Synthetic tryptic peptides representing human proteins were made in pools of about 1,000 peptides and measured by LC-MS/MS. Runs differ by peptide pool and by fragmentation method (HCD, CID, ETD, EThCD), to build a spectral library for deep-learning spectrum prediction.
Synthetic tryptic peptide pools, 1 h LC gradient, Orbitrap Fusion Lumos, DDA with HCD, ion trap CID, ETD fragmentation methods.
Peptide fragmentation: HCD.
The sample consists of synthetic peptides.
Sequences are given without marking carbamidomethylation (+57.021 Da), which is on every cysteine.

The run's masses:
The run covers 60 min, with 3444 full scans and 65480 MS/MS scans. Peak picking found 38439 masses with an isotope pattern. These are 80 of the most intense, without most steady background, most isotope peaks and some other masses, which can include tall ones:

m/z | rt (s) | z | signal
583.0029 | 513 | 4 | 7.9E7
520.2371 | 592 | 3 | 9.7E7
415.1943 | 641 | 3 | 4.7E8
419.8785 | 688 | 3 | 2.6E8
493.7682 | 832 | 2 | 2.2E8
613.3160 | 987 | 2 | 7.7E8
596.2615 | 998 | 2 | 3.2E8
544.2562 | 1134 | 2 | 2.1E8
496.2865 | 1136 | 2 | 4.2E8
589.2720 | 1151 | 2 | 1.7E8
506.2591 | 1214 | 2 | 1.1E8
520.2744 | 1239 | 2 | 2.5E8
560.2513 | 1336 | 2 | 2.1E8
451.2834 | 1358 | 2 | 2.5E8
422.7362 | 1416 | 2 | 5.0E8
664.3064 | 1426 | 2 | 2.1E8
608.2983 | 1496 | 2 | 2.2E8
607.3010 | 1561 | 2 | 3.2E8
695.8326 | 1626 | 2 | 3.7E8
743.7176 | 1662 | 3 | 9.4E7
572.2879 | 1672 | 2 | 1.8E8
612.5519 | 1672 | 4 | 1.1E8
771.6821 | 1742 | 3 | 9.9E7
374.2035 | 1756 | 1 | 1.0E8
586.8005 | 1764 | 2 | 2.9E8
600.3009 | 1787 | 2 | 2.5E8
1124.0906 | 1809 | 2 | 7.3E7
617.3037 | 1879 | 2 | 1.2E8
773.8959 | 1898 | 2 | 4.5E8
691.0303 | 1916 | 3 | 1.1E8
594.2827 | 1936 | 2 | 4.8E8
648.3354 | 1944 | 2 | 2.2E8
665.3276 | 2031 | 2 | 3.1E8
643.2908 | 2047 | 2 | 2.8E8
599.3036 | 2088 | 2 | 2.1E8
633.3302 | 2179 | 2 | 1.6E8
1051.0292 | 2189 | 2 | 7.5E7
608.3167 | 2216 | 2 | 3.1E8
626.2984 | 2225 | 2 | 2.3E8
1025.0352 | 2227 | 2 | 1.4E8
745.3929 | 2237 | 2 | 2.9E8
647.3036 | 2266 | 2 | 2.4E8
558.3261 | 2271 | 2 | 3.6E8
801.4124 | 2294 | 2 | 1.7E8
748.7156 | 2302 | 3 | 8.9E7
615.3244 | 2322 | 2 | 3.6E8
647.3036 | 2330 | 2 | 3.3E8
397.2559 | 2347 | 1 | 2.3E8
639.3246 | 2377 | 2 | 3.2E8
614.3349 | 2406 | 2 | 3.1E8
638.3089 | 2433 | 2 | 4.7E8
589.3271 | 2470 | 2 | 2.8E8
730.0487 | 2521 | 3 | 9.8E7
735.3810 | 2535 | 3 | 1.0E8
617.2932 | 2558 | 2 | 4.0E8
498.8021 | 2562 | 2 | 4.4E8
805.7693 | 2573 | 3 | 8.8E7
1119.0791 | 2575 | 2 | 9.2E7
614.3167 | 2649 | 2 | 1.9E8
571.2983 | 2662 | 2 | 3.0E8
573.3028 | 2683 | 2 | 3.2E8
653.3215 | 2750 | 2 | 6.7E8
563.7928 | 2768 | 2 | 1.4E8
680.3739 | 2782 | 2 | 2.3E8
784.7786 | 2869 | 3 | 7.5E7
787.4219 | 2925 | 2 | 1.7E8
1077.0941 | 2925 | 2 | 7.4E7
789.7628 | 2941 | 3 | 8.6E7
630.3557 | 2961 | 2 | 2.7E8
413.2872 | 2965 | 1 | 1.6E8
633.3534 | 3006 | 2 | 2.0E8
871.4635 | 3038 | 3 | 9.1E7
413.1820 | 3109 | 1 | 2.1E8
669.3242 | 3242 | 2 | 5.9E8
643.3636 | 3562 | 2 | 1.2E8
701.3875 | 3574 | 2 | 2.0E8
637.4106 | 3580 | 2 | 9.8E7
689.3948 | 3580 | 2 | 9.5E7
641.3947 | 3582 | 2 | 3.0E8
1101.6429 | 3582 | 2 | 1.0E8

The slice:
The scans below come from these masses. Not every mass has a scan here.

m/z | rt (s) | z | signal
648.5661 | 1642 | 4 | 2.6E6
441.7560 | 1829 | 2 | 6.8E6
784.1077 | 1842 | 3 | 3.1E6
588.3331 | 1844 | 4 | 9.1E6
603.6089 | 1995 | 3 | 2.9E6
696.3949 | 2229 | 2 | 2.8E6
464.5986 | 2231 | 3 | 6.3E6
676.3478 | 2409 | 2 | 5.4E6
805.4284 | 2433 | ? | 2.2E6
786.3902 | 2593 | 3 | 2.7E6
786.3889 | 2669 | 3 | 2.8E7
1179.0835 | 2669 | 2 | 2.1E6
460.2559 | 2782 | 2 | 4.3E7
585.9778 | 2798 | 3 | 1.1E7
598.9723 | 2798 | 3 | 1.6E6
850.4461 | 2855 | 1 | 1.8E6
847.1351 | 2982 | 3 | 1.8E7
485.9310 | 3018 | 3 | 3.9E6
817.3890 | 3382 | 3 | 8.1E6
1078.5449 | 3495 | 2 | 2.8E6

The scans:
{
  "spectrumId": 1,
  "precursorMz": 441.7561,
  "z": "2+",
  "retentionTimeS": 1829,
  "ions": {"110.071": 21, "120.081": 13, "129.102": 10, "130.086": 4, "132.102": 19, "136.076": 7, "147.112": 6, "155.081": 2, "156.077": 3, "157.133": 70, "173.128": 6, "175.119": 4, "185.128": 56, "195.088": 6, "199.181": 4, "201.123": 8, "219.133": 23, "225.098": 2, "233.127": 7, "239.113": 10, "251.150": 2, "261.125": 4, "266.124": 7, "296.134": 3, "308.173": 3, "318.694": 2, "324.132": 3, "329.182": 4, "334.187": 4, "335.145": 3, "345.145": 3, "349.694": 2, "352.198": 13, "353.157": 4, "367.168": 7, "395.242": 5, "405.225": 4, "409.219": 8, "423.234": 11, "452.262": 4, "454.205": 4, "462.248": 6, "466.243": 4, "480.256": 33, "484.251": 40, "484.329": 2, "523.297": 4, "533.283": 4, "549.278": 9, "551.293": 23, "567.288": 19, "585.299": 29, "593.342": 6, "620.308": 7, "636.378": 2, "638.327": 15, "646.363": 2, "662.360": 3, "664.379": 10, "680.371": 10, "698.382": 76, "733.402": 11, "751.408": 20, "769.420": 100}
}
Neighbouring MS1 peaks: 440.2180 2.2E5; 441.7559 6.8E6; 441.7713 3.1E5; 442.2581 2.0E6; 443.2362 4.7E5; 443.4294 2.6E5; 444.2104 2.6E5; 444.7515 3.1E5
Match: IALTHGASL
Confidence: 99%
Assignments: y8 at 769.420, y7 at 698.382, a2 at 157.133, b2 at 185.128, y5 at 484.251, y6 at 585.299, y2 at 219.133, imm. H at 110.071, b8 at 751.408, y6-H2O at 567.288, y1 at 132.102, int. LTH at 352.198, int. ALTH at 423.234, b8-H2O at 733.402, b7 at 664.379, y7-H2O at 680.371, int. TH at 239.113, int. LTHG at 409.219, y2-H2O at 201.123, int. HGA at 266.124, int. THGA at 367.168, int. HG at 195.088, b6 at 593.342, y5-H2O at 466.243, int. HGAS at 353.157, int. LTH-H2O at 334.187, y4-H2O at 329.182, int. THG at 296.134, b7-H2O at 646.363, y7^2+ at 349.694, a7 at 636.378

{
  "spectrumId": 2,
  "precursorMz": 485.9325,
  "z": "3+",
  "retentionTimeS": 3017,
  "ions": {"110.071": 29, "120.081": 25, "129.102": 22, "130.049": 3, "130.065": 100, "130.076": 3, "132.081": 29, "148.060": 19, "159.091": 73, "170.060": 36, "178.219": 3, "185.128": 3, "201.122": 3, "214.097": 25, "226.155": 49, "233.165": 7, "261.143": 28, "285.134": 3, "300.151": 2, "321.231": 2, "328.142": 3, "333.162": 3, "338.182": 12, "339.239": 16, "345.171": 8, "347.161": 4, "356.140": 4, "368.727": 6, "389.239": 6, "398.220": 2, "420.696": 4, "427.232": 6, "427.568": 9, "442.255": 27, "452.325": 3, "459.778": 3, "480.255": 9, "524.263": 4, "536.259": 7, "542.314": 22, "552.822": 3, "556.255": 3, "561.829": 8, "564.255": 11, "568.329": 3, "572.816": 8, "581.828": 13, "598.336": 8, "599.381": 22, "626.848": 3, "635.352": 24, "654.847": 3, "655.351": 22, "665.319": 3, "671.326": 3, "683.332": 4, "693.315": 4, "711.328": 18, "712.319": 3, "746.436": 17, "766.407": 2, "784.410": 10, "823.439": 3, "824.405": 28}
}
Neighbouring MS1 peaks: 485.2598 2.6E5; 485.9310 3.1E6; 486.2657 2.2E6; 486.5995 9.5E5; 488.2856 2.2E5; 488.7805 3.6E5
Match: WWSLHFLPKLE
Confidence: 99%
Assignments: imm. W at 159.091, imm. H at 110.071, y2 at 261.143, y7^2+ at 442.255, imm. F at 120.081, y10^2+ at 635.352, y5 at 599.381, y9^2+ at 542.314, y1 at 148.060, y6 at 746.436, int. LPK at 339.239, int. SLH at 338.182, prec-NH3^3+ at 480.255, b9^2+ at 598.336, a2 at 345.171, y3 at 389.239, int. WSLH at 524.263, y10-NH3^2+ at 626.848, y1-H2O at 130.049, int. LPKL at 452.325, int. LHF at 398.220

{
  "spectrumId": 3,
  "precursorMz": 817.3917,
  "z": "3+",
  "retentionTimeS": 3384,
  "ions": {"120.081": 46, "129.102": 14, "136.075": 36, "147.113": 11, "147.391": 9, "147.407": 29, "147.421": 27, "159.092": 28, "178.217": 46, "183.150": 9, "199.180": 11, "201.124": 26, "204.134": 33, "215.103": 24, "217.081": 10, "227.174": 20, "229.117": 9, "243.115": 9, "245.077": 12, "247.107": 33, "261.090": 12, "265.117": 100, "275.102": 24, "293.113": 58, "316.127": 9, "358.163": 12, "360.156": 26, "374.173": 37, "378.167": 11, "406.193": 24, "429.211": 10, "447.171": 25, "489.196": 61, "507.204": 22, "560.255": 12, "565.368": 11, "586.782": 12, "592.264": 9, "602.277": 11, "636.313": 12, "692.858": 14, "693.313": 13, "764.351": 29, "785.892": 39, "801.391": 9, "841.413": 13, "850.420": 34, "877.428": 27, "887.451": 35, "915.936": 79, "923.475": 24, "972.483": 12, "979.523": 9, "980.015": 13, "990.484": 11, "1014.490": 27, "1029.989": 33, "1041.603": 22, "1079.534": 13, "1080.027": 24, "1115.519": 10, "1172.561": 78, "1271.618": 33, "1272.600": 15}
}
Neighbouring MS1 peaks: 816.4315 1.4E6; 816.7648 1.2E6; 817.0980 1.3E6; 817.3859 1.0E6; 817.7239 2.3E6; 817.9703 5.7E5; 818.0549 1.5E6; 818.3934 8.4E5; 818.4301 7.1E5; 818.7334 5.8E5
Match: EYVDIMEWLVGTHLATGESDGK
Confidence: 99%
Assignments: a2 at 265.117, y17^2+ at 915.936, y12 at 1172.561, b4-H2O at 489.196, b2 at 293.113, y15^2+ at 785.892, b3-H2O at 374.173, imm. Y at 136.075, y16^2+ at 850.420, y2 at 204.134, y13 at 1271.618, y19^2+ at 1029.989, y8 at 764.351, imm. W at 159.092, y9 at 877.428, y10 at 1014.490, int. DIM at 360.156, int. DI-CO at 201.124, int. MEW at 447.171, int. VD at 215.103, y20^2+ isotope at 1080.027, y4 at 406.193, b2-H2O at 275.102, b4 at 507.204, y1-H2O at 129.102, y14^2+ at 692.858, y7 at 693.313, y16-H2O^2+ at 841.413, y20^2+ at 1079.534, y13^2+ at 636.313, y18^2+ at 972.483, y12^2+ at 586.782, int. IMEW at 560.255, int. ME at 261.090, int. YVD at 378.167, y1 at 147.113, b5-H2O at 602.277, int. ES at 217.081, int. EWL at 429.211, y11 at 1115.519, int. DI at 229.117, y6 at 592.264, int. EW at 316.127

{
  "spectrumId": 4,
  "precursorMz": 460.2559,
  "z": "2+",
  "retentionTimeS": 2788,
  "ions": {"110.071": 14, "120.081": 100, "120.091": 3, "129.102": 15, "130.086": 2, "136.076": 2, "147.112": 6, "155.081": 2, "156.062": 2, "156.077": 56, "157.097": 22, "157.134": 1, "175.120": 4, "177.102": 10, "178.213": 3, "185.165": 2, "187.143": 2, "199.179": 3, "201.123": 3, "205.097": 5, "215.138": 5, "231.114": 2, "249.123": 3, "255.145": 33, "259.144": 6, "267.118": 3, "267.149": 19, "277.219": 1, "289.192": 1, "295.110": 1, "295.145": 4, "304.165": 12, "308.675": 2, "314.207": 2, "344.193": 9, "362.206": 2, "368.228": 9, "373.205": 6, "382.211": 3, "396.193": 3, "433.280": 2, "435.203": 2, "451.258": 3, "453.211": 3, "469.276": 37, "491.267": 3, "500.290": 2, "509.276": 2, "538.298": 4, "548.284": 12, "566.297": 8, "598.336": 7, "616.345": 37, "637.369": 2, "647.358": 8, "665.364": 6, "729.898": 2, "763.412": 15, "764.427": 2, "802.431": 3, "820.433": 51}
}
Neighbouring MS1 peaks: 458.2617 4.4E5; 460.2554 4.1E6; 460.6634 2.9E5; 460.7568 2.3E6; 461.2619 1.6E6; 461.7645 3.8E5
Match: VGFFTLVH
Confidence: 99%
Assignments: imm. F at 120.081, y1 at 156.077, y7 at 820.433, y4 at 469.276, y5 at 616.345, y2 at 255.145, b2 at 157.097, int. FF-CO at 267.149, y6 at 763.412, a2 at 129.102, imm. H at 110.071, b3 at 304.165, int. GF-CO at 177.102, int. FTL-H2O at 344.193, y3 at 368.228, b6-H2O at 647.358, y5-H2O at 598.336, b6 at 665.364, y6-H2O^2+ at 373.205, int. TL at 215.138, int. GF at 205.097, int. FF at 295.145, y7-H2O at 802.431, int. GFFT at 453.211, int. FFT at 396.193, int. FT at 249.123, y4-H2O at 451.258, y6^2+ at 382.211, b7 at 764.427, int. FTL at 362.206, a6 at 637.369, y5^2+ at 308.675, int. TLV at 314.207, int. FT-H2O at 231.114, int. FFTL at 509.276, int. TL-CO at 187.143

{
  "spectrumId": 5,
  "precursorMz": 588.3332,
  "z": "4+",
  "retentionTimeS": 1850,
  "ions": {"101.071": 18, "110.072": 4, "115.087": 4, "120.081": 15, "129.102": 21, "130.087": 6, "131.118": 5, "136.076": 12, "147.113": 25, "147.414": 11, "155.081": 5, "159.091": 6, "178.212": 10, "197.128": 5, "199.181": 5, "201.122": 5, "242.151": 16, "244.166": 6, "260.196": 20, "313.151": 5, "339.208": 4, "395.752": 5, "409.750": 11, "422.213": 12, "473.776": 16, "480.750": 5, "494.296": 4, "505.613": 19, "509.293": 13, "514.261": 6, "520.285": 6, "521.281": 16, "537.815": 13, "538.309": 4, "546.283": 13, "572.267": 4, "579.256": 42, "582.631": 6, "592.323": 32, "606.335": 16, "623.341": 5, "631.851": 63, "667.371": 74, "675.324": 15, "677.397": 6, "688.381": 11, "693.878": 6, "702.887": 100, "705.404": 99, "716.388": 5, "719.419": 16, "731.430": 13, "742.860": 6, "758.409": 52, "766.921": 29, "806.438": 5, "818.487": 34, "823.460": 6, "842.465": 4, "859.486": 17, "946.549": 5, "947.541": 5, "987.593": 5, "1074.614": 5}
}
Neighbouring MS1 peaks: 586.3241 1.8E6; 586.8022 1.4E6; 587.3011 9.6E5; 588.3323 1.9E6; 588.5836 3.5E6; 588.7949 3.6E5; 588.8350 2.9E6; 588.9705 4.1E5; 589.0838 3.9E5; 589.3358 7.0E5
Match: VANHVALLQAASTSKQQETLIK
Confidence: 99%
Assignments: y13^2+ at 702.887, b7 at 705.404, y12^2+ at 667.371, y11^2+ at 631.851, y14-NH3^2+ at 758.409, b8 at 818.487, b6 at 592.323, y14^2+ at 766.921, y1 at 147.113, y1-H2O at 129.102, y2 at 260.196, imm. Q at 101.071, y7 at 859.486, int. LQ at 242.151, b5 at 521.281, b9^2+ at 473.776, y9^2+ at 537.815, y6 at 731.430, b10^2+ at 509.293, b4 at 422.213, b8^2+ at 409.750, b7-NH3 at 688.381, y1-NH3 at 130.087, y13-H2O^2+ at 693.878, int. KQQE at 514.261, y15^2+ at 823.460, y8 at 987.593, y11-NH3^2+ at 623.341, b9 isotope at 947.541, y9 at 1074.614, b9 at 946.549, imm. H at 110.072, y9^2+ isotope at 538.309, y8^2+ at 494.296, y7-NH3 at 842.465

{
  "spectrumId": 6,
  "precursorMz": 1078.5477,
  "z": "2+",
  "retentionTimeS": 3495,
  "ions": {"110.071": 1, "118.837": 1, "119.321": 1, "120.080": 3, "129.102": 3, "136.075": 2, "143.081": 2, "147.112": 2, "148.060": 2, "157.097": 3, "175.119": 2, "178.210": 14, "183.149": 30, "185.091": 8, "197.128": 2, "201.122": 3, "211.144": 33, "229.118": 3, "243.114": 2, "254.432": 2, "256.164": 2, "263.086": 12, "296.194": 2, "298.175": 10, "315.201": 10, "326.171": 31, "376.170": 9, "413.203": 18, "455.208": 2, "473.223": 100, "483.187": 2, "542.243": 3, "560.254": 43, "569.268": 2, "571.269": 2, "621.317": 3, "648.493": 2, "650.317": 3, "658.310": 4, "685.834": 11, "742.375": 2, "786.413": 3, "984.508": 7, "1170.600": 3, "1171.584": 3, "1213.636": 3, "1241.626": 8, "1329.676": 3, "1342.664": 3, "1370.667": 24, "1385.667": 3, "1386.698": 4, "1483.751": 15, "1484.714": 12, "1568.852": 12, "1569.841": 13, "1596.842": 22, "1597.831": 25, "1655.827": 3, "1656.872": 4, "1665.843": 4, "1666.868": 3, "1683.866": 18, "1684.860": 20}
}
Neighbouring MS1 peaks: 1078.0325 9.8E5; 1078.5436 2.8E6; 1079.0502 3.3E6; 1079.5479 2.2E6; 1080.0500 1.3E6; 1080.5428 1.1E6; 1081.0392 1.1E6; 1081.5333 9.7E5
Match: AALSDAELGRWAELLSPLDE
Confidence: 98%
Assignments: y4 at 473.223, y5 at 560.254, int. PL at 211.144, int. PLD at 326.171, int. PL-CO at 183.149, b15 isotope at 1597.831, b13 at 1370.667, b15 at 1596.842, b16 isotope at 1684.860, int. SPLD at 413.203, b16 at 1683.866, b14 at 1483.751, a15 isotope at 1569.841, y2 at 263.086, a15 at 1568.852, b13^2+ at 685.834, int. LSP at 298.175, y3 at 376.170, int. SP at 185.091, b12 at 1241.626, b10 at 984.508, b7 at 658.310, b16-H2O at 1665.843, b12^2+ at 621.317, int. SP-CO at 157.097, b11 isotope at 1171.584, int. LD at 229.118, a13 at 1342.664, a12 at 1213.636, y7 at 786.413, b16-H2O isotope at 1666.868, y5-H2O at 542.243, int. LS at 201.122, b11 at 1170.600, b14^2+ at 742.375, y4-H2O at 455.208, b3 at 256.164, y1 at 148.060, b2 at 143.081

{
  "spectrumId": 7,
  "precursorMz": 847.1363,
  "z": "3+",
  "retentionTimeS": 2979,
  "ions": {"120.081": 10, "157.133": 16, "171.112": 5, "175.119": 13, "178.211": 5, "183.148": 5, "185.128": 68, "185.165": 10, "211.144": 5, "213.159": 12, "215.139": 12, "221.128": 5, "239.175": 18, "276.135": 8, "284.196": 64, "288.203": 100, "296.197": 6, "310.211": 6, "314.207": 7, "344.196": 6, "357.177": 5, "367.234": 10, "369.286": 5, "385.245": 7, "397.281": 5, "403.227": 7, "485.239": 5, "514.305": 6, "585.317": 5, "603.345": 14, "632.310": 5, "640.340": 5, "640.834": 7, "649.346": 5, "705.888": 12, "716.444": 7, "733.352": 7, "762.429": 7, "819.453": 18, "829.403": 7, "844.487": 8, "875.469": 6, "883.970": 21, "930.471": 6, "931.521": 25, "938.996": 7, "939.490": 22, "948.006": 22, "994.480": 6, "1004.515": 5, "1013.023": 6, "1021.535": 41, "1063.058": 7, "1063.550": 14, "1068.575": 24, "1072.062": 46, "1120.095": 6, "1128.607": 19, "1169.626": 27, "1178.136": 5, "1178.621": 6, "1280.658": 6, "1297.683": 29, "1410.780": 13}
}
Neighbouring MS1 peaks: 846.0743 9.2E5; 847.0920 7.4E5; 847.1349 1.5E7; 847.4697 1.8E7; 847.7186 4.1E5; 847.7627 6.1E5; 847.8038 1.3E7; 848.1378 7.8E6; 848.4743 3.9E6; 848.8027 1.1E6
Match: LAVLTFQENLIQTHSQLSLDIR
Confidence: 99%
Assignments: y2 at 288.203, b2 at 185.128, b3 at 284.196, y18^2+ at 1072.062, y17^2+ at 1021.535, y11 at 1297.683, y10 at 1169.626, y8 at 931.521, y9 at 1068.575, y16^2+ at 948.006, y16-NH3^2+ at 939.490, y15^2+ at 883.970, y19^2+ at 1128.607, y14^2+ at 819.453, a2 at 157.133, y5 at 603.345, y18-NH3^2+ at 1063.550, y1 at 175.119, y12 at 1410.780, int. LT at 215.139, int. VL at 213.159, y12^2+ at 705.888, int. VL-CO at 185.165, imm. F at 120.081, int. FQ at 276.135, y7 at 844.487, y3 at 403.227, y11-NH3^2+ at 640.834, int. AVLT at 385.245, y13^2+ at 762.429, int. VLT at 314.207, y16-H2O^2+ at 938.996, y18-H2O^2+ at 1063.058, y11-NH3 at 1280.658, y17-NH3^2+ at 1013.023, y20^2+ isotope at 1178.621, y19-NH3^2+ at 1120.095, int. VLT-H2O at 296.197, y10^2+ at 585.317, b4 at 397.281, a4 at 369.286, int. QENL at 485.239, y20^2+ at 1178.136, int. AV at 171.112, y11-H2O^2+ at 640.340, int. ENL at 357.177, y11^2+ at 649.346

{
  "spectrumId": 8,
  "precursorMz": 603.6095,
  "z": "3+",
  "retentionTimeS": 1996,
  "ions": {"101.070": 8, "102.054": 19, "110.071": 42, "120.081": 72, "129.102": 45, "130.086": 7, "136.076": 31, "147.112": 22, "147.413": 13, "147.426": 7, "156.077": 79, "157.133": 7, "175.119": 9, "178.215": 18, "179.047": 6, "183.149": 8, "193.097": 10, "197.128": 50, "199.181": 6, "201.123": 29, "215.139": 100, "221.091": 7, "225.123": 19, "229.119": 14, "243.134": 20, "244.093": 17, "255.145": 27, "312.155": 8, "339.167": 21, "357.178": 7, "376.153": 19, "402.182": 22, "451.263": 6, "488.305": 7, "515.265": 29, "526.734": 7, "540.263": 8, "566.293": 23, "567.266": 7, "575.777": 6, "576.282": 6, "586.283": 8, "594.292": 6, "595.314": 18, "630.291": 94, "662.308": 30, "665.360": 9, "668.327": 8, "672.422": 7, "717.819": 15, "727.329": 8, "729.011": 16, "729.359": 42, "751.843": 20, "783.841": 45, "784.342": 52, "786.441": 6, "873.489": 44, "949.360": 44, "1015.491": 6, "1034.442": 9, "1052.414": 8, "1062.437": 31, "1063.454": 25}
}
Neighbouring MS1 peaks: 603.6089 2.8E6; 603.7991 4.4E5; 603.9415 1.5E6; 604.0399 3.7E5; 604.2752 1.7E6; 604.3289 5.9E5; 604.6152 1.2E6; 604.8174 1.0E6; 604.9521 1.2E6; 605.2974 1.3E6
Match: ELNEGDHDGLVDIM[Oxidation]VH
Confidence: 99%
Assignments: a2 at 215.139, y5 at 630.291, y1 at 156.077, y14^2+ isotope at 784.342, y14^2+ at 783.841, b9-H2O at 949.360, y6 at 729.359, imm. H at 110.071, y12^2+ at 662.308, y4 at 515.265, int. DI-CO at 201.123, y2 at 255.145, y5-CH4SO at 566.293, y3 at 402.182, b3-H2O at 339.167, b2 at 243.134, y14-CH4SO^2+ at 751.843, int. DIM[Oxidation] at 376.153, a1 at 102.054, b2-H2O at 225.123, int. NE at 244.093, y13-H2O^2+ at 717.819, int. DI at 229.119, y6-CH4SO at 665.360, b3 at 357.178, y4-CH4SO at 451.263, y10^2+ at 576.282

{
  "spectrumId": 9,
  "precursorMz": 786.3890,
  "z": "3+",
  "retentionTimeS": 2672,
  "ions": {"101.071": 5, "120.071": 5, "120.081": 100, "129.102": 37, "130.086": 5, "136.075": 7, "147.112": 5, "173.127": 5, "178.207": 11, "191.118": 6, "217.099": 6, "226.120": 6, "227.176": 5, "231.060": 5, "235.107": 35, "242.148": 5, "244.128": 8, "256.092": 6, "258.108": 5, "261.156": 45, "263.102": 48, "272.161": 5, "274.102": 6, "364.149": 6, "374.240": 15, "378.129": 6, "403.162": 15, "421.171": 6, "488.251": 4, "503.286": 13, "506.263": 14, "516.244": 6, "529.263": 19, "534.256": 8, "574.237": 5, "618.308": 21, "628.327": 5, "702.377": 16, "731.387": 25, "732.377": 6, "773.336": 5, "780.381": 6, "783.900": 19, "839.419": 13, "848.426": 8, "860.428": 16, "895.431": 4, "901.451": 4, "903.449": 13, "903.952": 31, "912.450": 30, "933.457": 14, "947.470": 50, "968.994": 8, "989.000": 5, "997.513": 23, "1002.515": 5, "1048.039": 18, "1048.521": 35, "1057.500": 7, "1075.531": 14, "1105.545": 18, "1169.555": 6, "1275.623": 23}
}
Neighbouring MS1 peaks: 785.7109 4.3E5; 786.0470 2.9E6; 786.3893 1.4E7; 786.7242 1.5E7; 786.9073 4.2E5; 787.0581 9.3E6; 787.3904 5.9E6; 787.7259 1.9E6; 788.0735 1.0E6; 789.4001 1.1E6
Match: FDTGLQEYKSLQSELDEINK
Confidence: 99%
Assignments: imm. F at 120.081, y8 at 947.470, b2 at 263.102, y2 at 261.156, y1-H2O at 129.102, a2 at 235.107, y15-NH3^2+ at 903.952, y15^2+ at 912.450, y6 at 731.387, y17^2+ at 997.513, y11 at 1275.623, y5 at 618.308, y13^2+ at 783.900, y9-H2O^2+ at 529.263, y18^2+ at 1048.039, y19^2+ at 1105.545, y7 at 860.428, y12^2+ at 702.377, b4-H2O at 403.162, y3 at 374.240, a5 at 506.263, y9 at 1075.531, y15-H2O^2+ at 903.449, y4 at 503.286, y14-H2O^2+ at 839.419, y2-NH3 at 244.128, b5 at 534.256, y14^2+ at 848.426, y16^2+ at 968.994, y9-H2O at 1057.500, imm. Y at 136.075, y6 isotope at 732.377, b10 at 1169.555, b5-H2O at 516.244, b3 at 364.149, b4 at 421.171, int. DTG-H2O at 256.092, prec-H2O^3+ at 780.381, int. DTG at 274.102, y17-NH3^2+ at 989.000, imm. Q at 101.071, y1 at 147.112, y1-NH3 at 130.086, int. LQ at 242.148, int. QE at 258.108, b7-H2O at 773.336, int. TGL at 272.161

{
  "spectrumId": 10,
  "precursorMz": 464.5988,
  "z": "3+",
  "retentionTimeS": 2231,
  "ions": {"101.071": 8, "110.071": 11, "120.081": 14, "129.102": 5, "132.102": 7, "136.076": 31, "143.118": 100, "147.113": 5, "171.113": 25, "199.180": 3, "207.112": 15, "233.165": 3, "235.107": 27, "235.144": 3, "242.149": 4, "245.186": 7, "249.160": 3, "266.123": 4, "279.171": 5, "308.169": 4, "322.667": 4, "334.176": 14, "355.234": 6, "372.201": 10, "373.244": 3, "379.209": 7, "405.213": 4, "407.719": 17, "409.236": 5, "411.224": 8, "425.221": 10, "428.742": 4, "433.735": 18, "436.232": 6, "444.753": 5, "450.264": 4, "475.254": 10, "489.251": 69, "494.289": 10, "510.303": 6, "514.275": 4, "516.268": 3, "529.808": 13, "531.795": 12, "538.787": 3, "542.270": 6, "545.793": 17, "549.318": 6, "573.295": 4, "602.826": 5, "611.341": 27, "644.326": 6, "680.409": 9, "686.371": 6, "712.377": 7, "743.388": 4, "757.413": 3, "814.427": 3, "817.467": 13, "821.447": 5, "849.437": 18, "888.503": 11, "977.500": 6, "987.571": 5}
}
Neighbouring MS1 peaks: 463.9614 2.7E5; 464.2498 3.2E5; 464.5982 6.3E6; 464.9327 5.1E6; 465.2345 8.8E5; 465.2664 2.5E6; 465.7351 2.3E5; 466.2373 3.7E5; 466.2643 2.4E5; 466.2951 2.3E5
Match: AVYAVAHGLHQLL
Confidence: 99%
Assignments: a2 at 143.118, imm. Y at 136.076, y11^2+ at 611.341, int. YA at 235.107, b2 at 171.113, int. YA-CO at 207.112, b3 at 334.176, y10^2+ at 529.808, y7 at 817.467, y8 at 888.503, imm. H at 110.071, y9^2+ at 494.289, y6 at 680.409, imm. Q at 101.071, b7 at 712.377, y2 at 245.186, y1 at 132.102, int. LHQ at 379.209, y4 at 510.303, y3-H2O at 355.234, int. GLHQ at 436.232, y9 at 987.571, y7^2+ at 409.236, y8^2+ at 444.753, y11-NH3^2+ at 602.826, int. HQ at 266.123, int. VAH at 308.169, int. QL at 242.149, b4 at 405.213, y3 at 373.244

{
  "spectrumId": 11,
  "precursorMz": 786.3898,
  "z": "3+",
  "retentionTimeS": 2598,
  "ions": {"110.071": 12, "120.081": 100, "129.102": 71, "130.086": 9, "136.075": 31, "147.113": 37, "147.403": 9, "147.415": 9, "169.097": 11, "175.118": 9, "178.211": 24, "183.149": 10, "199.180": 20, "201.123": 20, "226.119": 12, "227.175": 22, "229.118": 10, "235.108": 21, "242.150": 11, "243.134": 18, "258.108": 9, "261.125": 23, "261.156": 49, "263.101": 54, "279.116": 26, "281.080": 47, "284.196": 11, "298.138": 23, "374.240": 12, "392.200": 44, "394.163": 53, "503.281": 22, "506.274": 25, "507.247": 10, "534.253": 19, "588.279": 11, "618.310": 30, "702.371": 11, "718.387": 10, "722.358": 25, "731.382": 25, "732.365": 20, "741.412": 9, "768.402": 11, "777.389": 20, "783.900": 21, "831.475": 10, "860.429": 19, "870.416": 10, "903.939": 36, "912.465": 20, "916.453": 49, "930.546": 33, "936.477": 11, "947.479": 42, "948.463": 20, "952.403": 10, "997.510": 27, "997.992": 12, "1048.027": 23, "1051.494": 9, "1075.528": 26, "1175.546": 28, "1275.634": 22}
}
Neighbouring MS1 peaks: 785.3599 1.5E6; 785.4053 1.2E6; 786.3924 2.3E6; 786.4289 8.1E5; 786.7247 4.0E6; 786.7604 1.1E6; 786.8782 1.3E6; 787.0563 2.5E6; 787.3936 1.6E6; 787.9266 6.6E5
The same precursor as scan 9. Recurring here: that scan's y8, y9, y11, y12^2+, y13^2+, y15^2+, y17^2+ and y18^2+.
Match: FDTGLQEYKSLQSELDEINK
Confidence: 99%
Assignments: imm. F at 120.081, y1-H2O at 129.102, b2 at 263.101, y2 at 261.156, y8 at 947.479, y1 at 147.113, y15-NH3^2+ at 903.939, imm. Y at 136.075, y5 at 618.310, y17^2+ at 997.510, y9 at 1075.528, y6 at 731.382, y18^2+ at 1048.027, y11 at 1275.634, y4 at 503.281, a2 at 235.108, y13^2+ at 783.900, y15^2+ at 912.465, int. SL at 201.123, y7 at 860.429, b5 at 534.253, y4-H2O^2+ at 243.134, y3 at 374.240, y12^2+ at 702.371, int. LQ at 242.150, b15^2+ at 870.416, int. LD at 229.118, y1-NH3 at 130.086, int. QE at 258.108

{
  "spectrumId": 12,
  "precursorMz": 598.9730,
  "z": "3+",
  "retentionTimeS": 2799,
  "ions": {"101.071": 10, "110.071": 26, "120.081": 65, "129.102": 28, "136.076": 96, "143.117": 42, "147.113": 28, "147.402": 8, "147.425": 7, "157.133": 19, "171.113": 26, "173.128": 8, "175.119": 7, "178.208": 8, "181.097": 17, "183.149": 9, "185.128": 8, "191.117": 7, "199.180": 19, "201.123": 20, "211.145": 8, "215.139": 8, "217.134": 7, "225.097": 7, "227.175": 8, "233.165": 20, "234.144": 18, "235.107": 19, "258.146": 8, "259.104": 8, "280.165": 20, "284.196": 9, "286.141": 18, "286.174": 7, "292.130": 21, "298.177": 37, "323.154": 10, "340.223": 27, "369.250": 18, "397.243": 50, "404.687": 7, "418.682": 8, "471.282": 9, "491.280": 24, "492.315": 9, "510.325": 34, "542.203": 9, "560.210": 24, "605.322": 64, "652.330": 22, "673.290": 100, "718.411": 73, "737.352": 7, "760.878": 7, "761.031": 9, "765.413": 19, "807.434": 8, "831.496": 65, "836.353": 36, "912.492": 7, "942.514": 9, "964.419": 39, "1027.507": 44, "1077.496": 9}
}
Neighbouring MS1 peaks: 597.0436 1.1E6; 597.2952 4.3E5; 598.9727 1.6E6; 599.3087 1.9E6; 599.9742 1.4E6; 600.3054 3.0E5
Match: DGHSYIYQLLNSGLSK
Confidence: 99%
Assignments: b6 at 673.290, imm. Y at 136.076, y7 at 718.411, y8 at 831.496, y6 at 605.322, int. GL-CO at 143.117, b8 at 964.419, b7 at 836.353, y1 at 147.113, y1-H2O at 129.102, int. GL at 171.113, imm. H at 110.071, b5 at 560.210, y5 at 491.280, int. YQ at 292.130, int. LS at 201.123, int. LL-CO at 199.180, y2 at 234.144, imm. Q at 101.071, b9 at 1077.496, b5-H2O at 542.203, y9-NH3 at 942.514, int. LL at 227.175, int. NSG at 259.104, int. SGL at 258.146, b7^2+ at 418.682, int. LS-CO at 173.128, int. HS at 225.097

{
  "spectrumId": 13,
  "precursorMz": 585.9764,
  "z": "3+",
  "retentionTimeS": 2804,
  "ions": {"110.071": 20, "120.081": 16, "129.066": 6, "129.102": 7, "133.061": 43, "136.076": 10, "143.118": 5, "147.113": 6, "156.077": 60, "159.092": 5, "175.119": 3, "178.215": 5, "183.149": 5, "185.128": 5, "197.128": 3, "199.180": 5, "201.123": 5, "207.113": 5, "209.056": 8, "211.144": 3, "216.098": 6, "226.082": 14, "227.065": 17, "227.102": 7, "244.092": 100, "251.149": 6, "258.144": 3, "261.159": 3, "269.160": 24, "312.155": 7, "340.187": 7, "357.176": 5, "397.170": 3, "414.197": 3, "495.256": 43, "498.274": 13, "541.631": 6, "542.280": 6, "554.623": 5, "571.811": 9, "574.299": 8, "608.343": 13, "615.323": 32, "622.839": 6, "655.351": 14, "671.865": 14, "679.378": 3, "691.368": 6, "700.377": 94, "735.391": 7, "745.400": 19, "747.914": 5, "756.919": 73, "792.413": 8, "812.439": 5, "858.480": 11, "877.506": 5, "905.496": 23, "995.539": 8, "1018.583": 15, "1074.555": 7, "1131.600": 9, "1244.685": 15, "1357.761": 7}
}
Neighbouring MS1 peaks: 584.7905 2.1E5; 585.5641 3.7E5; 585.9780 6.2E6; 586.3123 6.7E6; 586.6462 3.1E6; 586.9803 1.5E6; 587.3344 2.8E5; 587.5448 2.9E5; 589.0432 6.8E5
Match: DQLGLSFHLHLPELH
Confidence: 99%
Assignments: b2 at 244.092, y12^2+ at 700.377, y13^2+ at 756.919, y1 at 156.077, y4 at 495.256, y10^2+ at 615.323, y2 at 269.160, imm. H at 110.071, y6 at 745.400, b2-NH3 at 227.065, imm. F at 120.081, y11^2+ at 671.865, b2-H2O at 226.082, y5 at 608.343, y8^2+ at 498.274, y7 at 858.480, y9^2+ at 571.811, b14-NH3^2+ at 792.413, y8 at 995.539, int. LPE at 340.187, int. PE at 227.102, a2 at 216.098, y2-H2O at 251.149, y12-H2O^2+ at 691.368, b3 at 357.176, y14-NH3^2+ at 812.439, y13-H2O^2+ at 747.914, int. LP-CO at 183.149, int. LS at 201.123, b4 at 414.197, b4-NH3 at 397.170, int. LP at 211.144, int. GLS at 258.144

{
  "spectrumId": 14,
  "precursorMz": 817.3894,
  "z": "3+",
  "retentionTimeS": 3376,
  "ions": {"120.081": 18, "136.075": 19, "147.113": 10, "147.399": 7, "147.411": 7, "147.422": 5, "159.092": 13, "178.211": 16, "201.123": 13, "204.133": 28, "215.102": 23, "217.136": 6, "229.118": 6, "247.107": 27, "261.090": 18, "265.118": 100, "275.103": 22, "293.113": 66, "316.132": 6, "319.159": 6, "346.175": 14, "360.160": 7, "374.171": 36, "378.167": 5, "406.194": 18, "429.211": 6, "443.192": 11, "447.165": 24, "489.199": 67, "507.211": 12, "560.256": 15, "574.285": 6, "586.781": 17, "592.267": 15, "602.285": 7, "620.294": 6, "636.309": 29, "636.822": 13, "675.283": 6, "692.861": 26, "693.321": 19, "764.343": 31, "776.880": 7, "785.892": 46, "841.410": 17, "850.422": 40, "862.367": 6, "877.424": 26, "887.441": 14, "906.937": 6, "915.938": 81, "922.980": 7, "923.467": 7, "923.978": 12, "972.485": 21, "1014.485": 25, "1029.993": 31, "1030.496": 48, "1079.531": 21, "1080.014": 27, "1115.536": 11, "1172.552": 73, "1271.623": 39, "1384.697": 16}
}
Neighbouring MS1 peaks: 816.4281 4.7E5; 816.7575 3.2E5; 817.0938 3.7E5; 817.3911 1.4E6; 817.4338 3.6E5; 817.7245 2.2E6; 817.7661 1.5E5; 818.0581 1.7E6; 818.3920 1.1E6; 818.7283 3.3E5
Same precursor as scan 3 and at about the same time. The peaks in common include that scan's y13^2+, y14^2+, y15^2+, y16^2+, y17^2+, y18^2+, y19^2+ and y20^2+.
Match: EYVDIMEWLVGTHLATGESDGK
Confidence: 99%
Assignments: a2 at 265.118, y17^2+ at 915.938, y12 at 1172.552, b4-H2O at 489.199, b2 at 293.113, y19^2+ isotope at 1030.496, y15^2+ at 785.892, y16^2+ at 850.422, y13 at 1271.623, b3-H2O at 374.171, y8 at 764.343, y19^2+ at 1029.993, y13^2+ at 636.309, y2 at 204.133, y20^2+ isotope at 1080.014, y9 at 877.424, y14^2+ at 692.861, y10 at 1014.485, int. MEW at 447.165, int. VD at 215.102, b2-H2O at 275.103, y20^2+ at 1079.531, y18^2+ at 972.485, imm. Y at 136.075, y4 at 406.194, int. ME at 261.090, y16-H2O^2+ at 841.410, y12^2+ at 586.781, y14 at 1384.697, int. IMEW at 560.256, y6 at 592.267, int. DI-CO at 201.123, imm. W at 159.092, y13^2+ isotope at 636.822, b4 at 507.211, y11 at 1115.536, y1 at 147.113, int. DIM at 360.160, y15-H2O^2+ at 776.880, b5-H2O at 602.285, b5 at 620.294, y7-H2O at 675.283, y17-H2O^2+ at 906.937, b7-H2O at 862.367, y3 at 319.159, int. DI at 229.118, int. EWL at 429.211, int. EW at 316.132, int. YVD at 378.167

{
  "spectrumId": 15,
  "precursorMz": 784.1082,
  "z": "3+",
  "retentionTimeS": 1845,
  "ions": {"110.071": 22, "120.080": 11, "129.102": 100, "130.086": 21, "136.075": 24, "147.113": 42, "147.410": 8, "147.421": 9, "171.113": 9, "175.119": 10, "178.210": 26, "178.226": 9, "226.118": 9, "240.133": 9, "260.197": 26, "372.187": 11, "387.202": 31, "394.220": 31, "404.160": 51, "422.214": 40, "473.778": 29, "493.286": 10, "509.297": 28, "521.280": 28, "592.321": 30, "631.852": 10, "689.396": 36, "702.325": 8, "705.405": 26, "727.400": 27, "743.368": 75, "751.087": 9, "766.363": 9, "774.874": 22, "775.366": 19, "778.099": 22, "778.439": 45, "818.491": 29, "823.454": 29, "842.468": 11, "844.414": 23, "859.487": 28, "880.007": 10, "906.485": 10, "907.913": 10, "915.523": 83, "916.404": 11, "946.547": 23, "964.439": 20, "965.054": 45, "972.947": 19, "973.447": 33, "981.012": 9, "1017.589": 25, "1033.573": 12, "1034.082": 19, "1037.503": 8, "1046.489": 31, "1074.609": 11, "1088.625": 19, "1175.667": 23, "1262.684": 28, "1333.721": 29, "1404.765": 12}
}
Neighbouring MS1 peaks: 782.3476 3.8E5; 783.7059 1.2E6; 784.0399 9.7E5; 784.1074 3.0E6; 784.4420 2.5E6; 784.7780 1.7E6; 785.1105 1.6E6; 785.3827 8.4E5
The same neutral mass as scan 5, in a different charge state and at about the same time. Shared peaks include scan 5's b9^2+, b10^2+, y1, y2, y7, y9, y11^2+ and y15^2+.
Match: VANHVALLQAASTSKQQETLIK
Confidence: 99%
Assignments: y1-H2O at 129.102, y17^2+ at 915.523, y18^2+ at 965.054, prec-NH3^3+ at 778.439, y1 at 147.113, b4 at 422.214, y19^3+ at 689.396, a4 at 394.220, b6 at 592.321, b8 at 818.491, y12 at 1333.721, y15^2+ at 823.454, b9^2+ at 473.778, b10^2+ at 509.297, y11 at 1262.684, y7 at 859.487, b5 at 521.280, y20^3+ at 727.400, b7 at 705.405, y2 at 260.197, b10 at 1017.589, b9 at 946.547, b12 at 1175.667, prec-H2O^3+ at 778.099, imm. H at 110.071, y1-NH3 at 130.086, y19^2+ isotope at 1034.082, b11 at 1088.625, y13 at 1404.765, y19^2+ at 1033.573, y9 at 1074.609, y7-NH3 at 842.468, y11^2+ at 631.852, y16^2+ at 880.007, a5 at 493.286, b2 at 171.113, y21^3+ at 751.087, b19-NH3^2+ at 981.012

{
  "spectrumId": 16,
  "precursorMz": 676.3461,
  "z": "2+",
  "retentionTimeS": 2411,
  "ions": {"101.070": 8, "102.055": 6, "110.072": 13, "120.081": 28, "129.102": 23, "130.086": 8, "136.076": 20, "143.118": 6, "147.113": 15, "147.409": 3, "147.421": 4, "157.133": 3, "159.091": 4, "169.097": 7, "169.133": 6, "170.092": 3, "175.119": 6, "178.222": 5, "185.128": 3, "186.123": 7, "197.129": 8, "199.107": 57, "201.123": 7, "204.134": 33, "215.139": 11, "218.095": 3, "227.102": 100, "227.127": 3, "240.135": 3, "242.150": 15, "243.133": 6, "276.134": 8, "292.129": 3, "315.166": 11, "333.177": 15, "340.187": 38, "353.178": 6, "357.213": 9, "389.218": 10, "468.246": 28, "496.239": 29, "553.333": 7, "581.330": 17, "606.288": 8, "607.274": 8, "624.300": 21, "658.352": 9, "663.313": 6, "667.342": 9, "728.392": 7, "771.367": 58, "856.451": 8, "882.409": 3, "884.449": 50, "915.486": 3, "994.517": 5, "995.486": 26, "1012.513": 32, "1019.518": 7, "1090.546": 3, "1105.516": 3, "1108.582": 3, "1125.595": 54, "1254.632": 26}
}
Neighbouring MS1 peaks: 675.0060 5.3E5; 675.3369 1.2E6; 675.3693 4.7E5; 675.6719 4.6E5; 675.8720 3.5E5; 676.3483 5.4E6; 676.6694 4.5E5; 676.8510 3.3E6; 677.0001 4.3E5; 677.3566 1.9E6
Match: PELQLFQYEGK
Confidence: 99%
Assignments: b2 at 227.102, y6 at 771.367, a2 at 199.107, y9 at 1125.595, y7 at 884.449, b3 at 340.187, y2 at 204.134, y8 at 1012.513, y4 at 496.239, imm. F at 120.081, b4 at 468.246, y8-NH3 at 995.486, y10 at 1254.632, y1-H2O at 129.102, y5 at 624.300, imm. Y at 136.076, b5 at 581.330, y1 at 147.113, y3 at 333.177, int. LQ at 242.150, int. EL-CO at 215.139, y3-H2O at 315.166, int. QLF at 389.218, prec-H2O^2+ at 667.342, y1-NH3 at 130.086, int. FQ at 276.134, y5-NH3 at 607.274, y5-H2O at 606.288, b7 at 856.451, imm. Q at 101.070, b6 at 728.392, y2-H2O at 186.123, b8 at 1019.518, a5 at 553.333, int. EL at 243.133, imm. E at 102.055, int. QY at 292.129

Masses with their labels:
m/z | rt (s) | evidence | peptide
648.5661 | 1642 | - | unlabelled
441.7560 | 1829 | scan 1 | IALTHGASL
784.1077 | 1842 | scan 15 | VANHVALLQAASTSKQQETLIK
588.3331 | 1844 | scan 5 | VANHVALLQAASTSKQQETLIK
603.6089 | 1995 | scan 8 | ELNEGDHDGLVDIM[Oxidation]VH
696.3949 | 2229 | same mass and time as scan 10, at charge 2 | AVYAVAHGLHQLL
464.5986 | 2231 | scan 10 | AVYAVAHGLHQLL
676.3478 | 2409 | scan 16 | PELQLFQYEGK
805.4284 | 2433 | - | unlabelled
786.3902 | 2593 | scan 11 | FDTGLQEYKSLQSELDEINK
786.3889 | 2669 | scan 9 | FDTGLQEYKSLQSELDEINK
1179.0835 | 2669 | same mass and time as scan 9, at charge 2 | FDTGLQEYKSLQSELDEINK
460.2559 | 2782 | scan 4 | VGFFTLVH
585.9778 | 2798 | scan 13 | DQLGLSFHLHLPELH
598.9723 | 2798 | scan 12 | DGHSYIYQLLNSGLSK
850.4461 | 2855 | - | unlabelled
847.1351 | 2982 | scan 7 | LAVLTFQENLIQTHSQLSLDIR
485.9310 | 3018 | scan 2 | WWSLHFLPKLE
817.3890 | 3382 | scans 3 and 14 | EYVDIMEWLVGTHLATGESDGK
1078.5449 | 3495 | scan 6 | AALSDAELGRWAELLSPLDE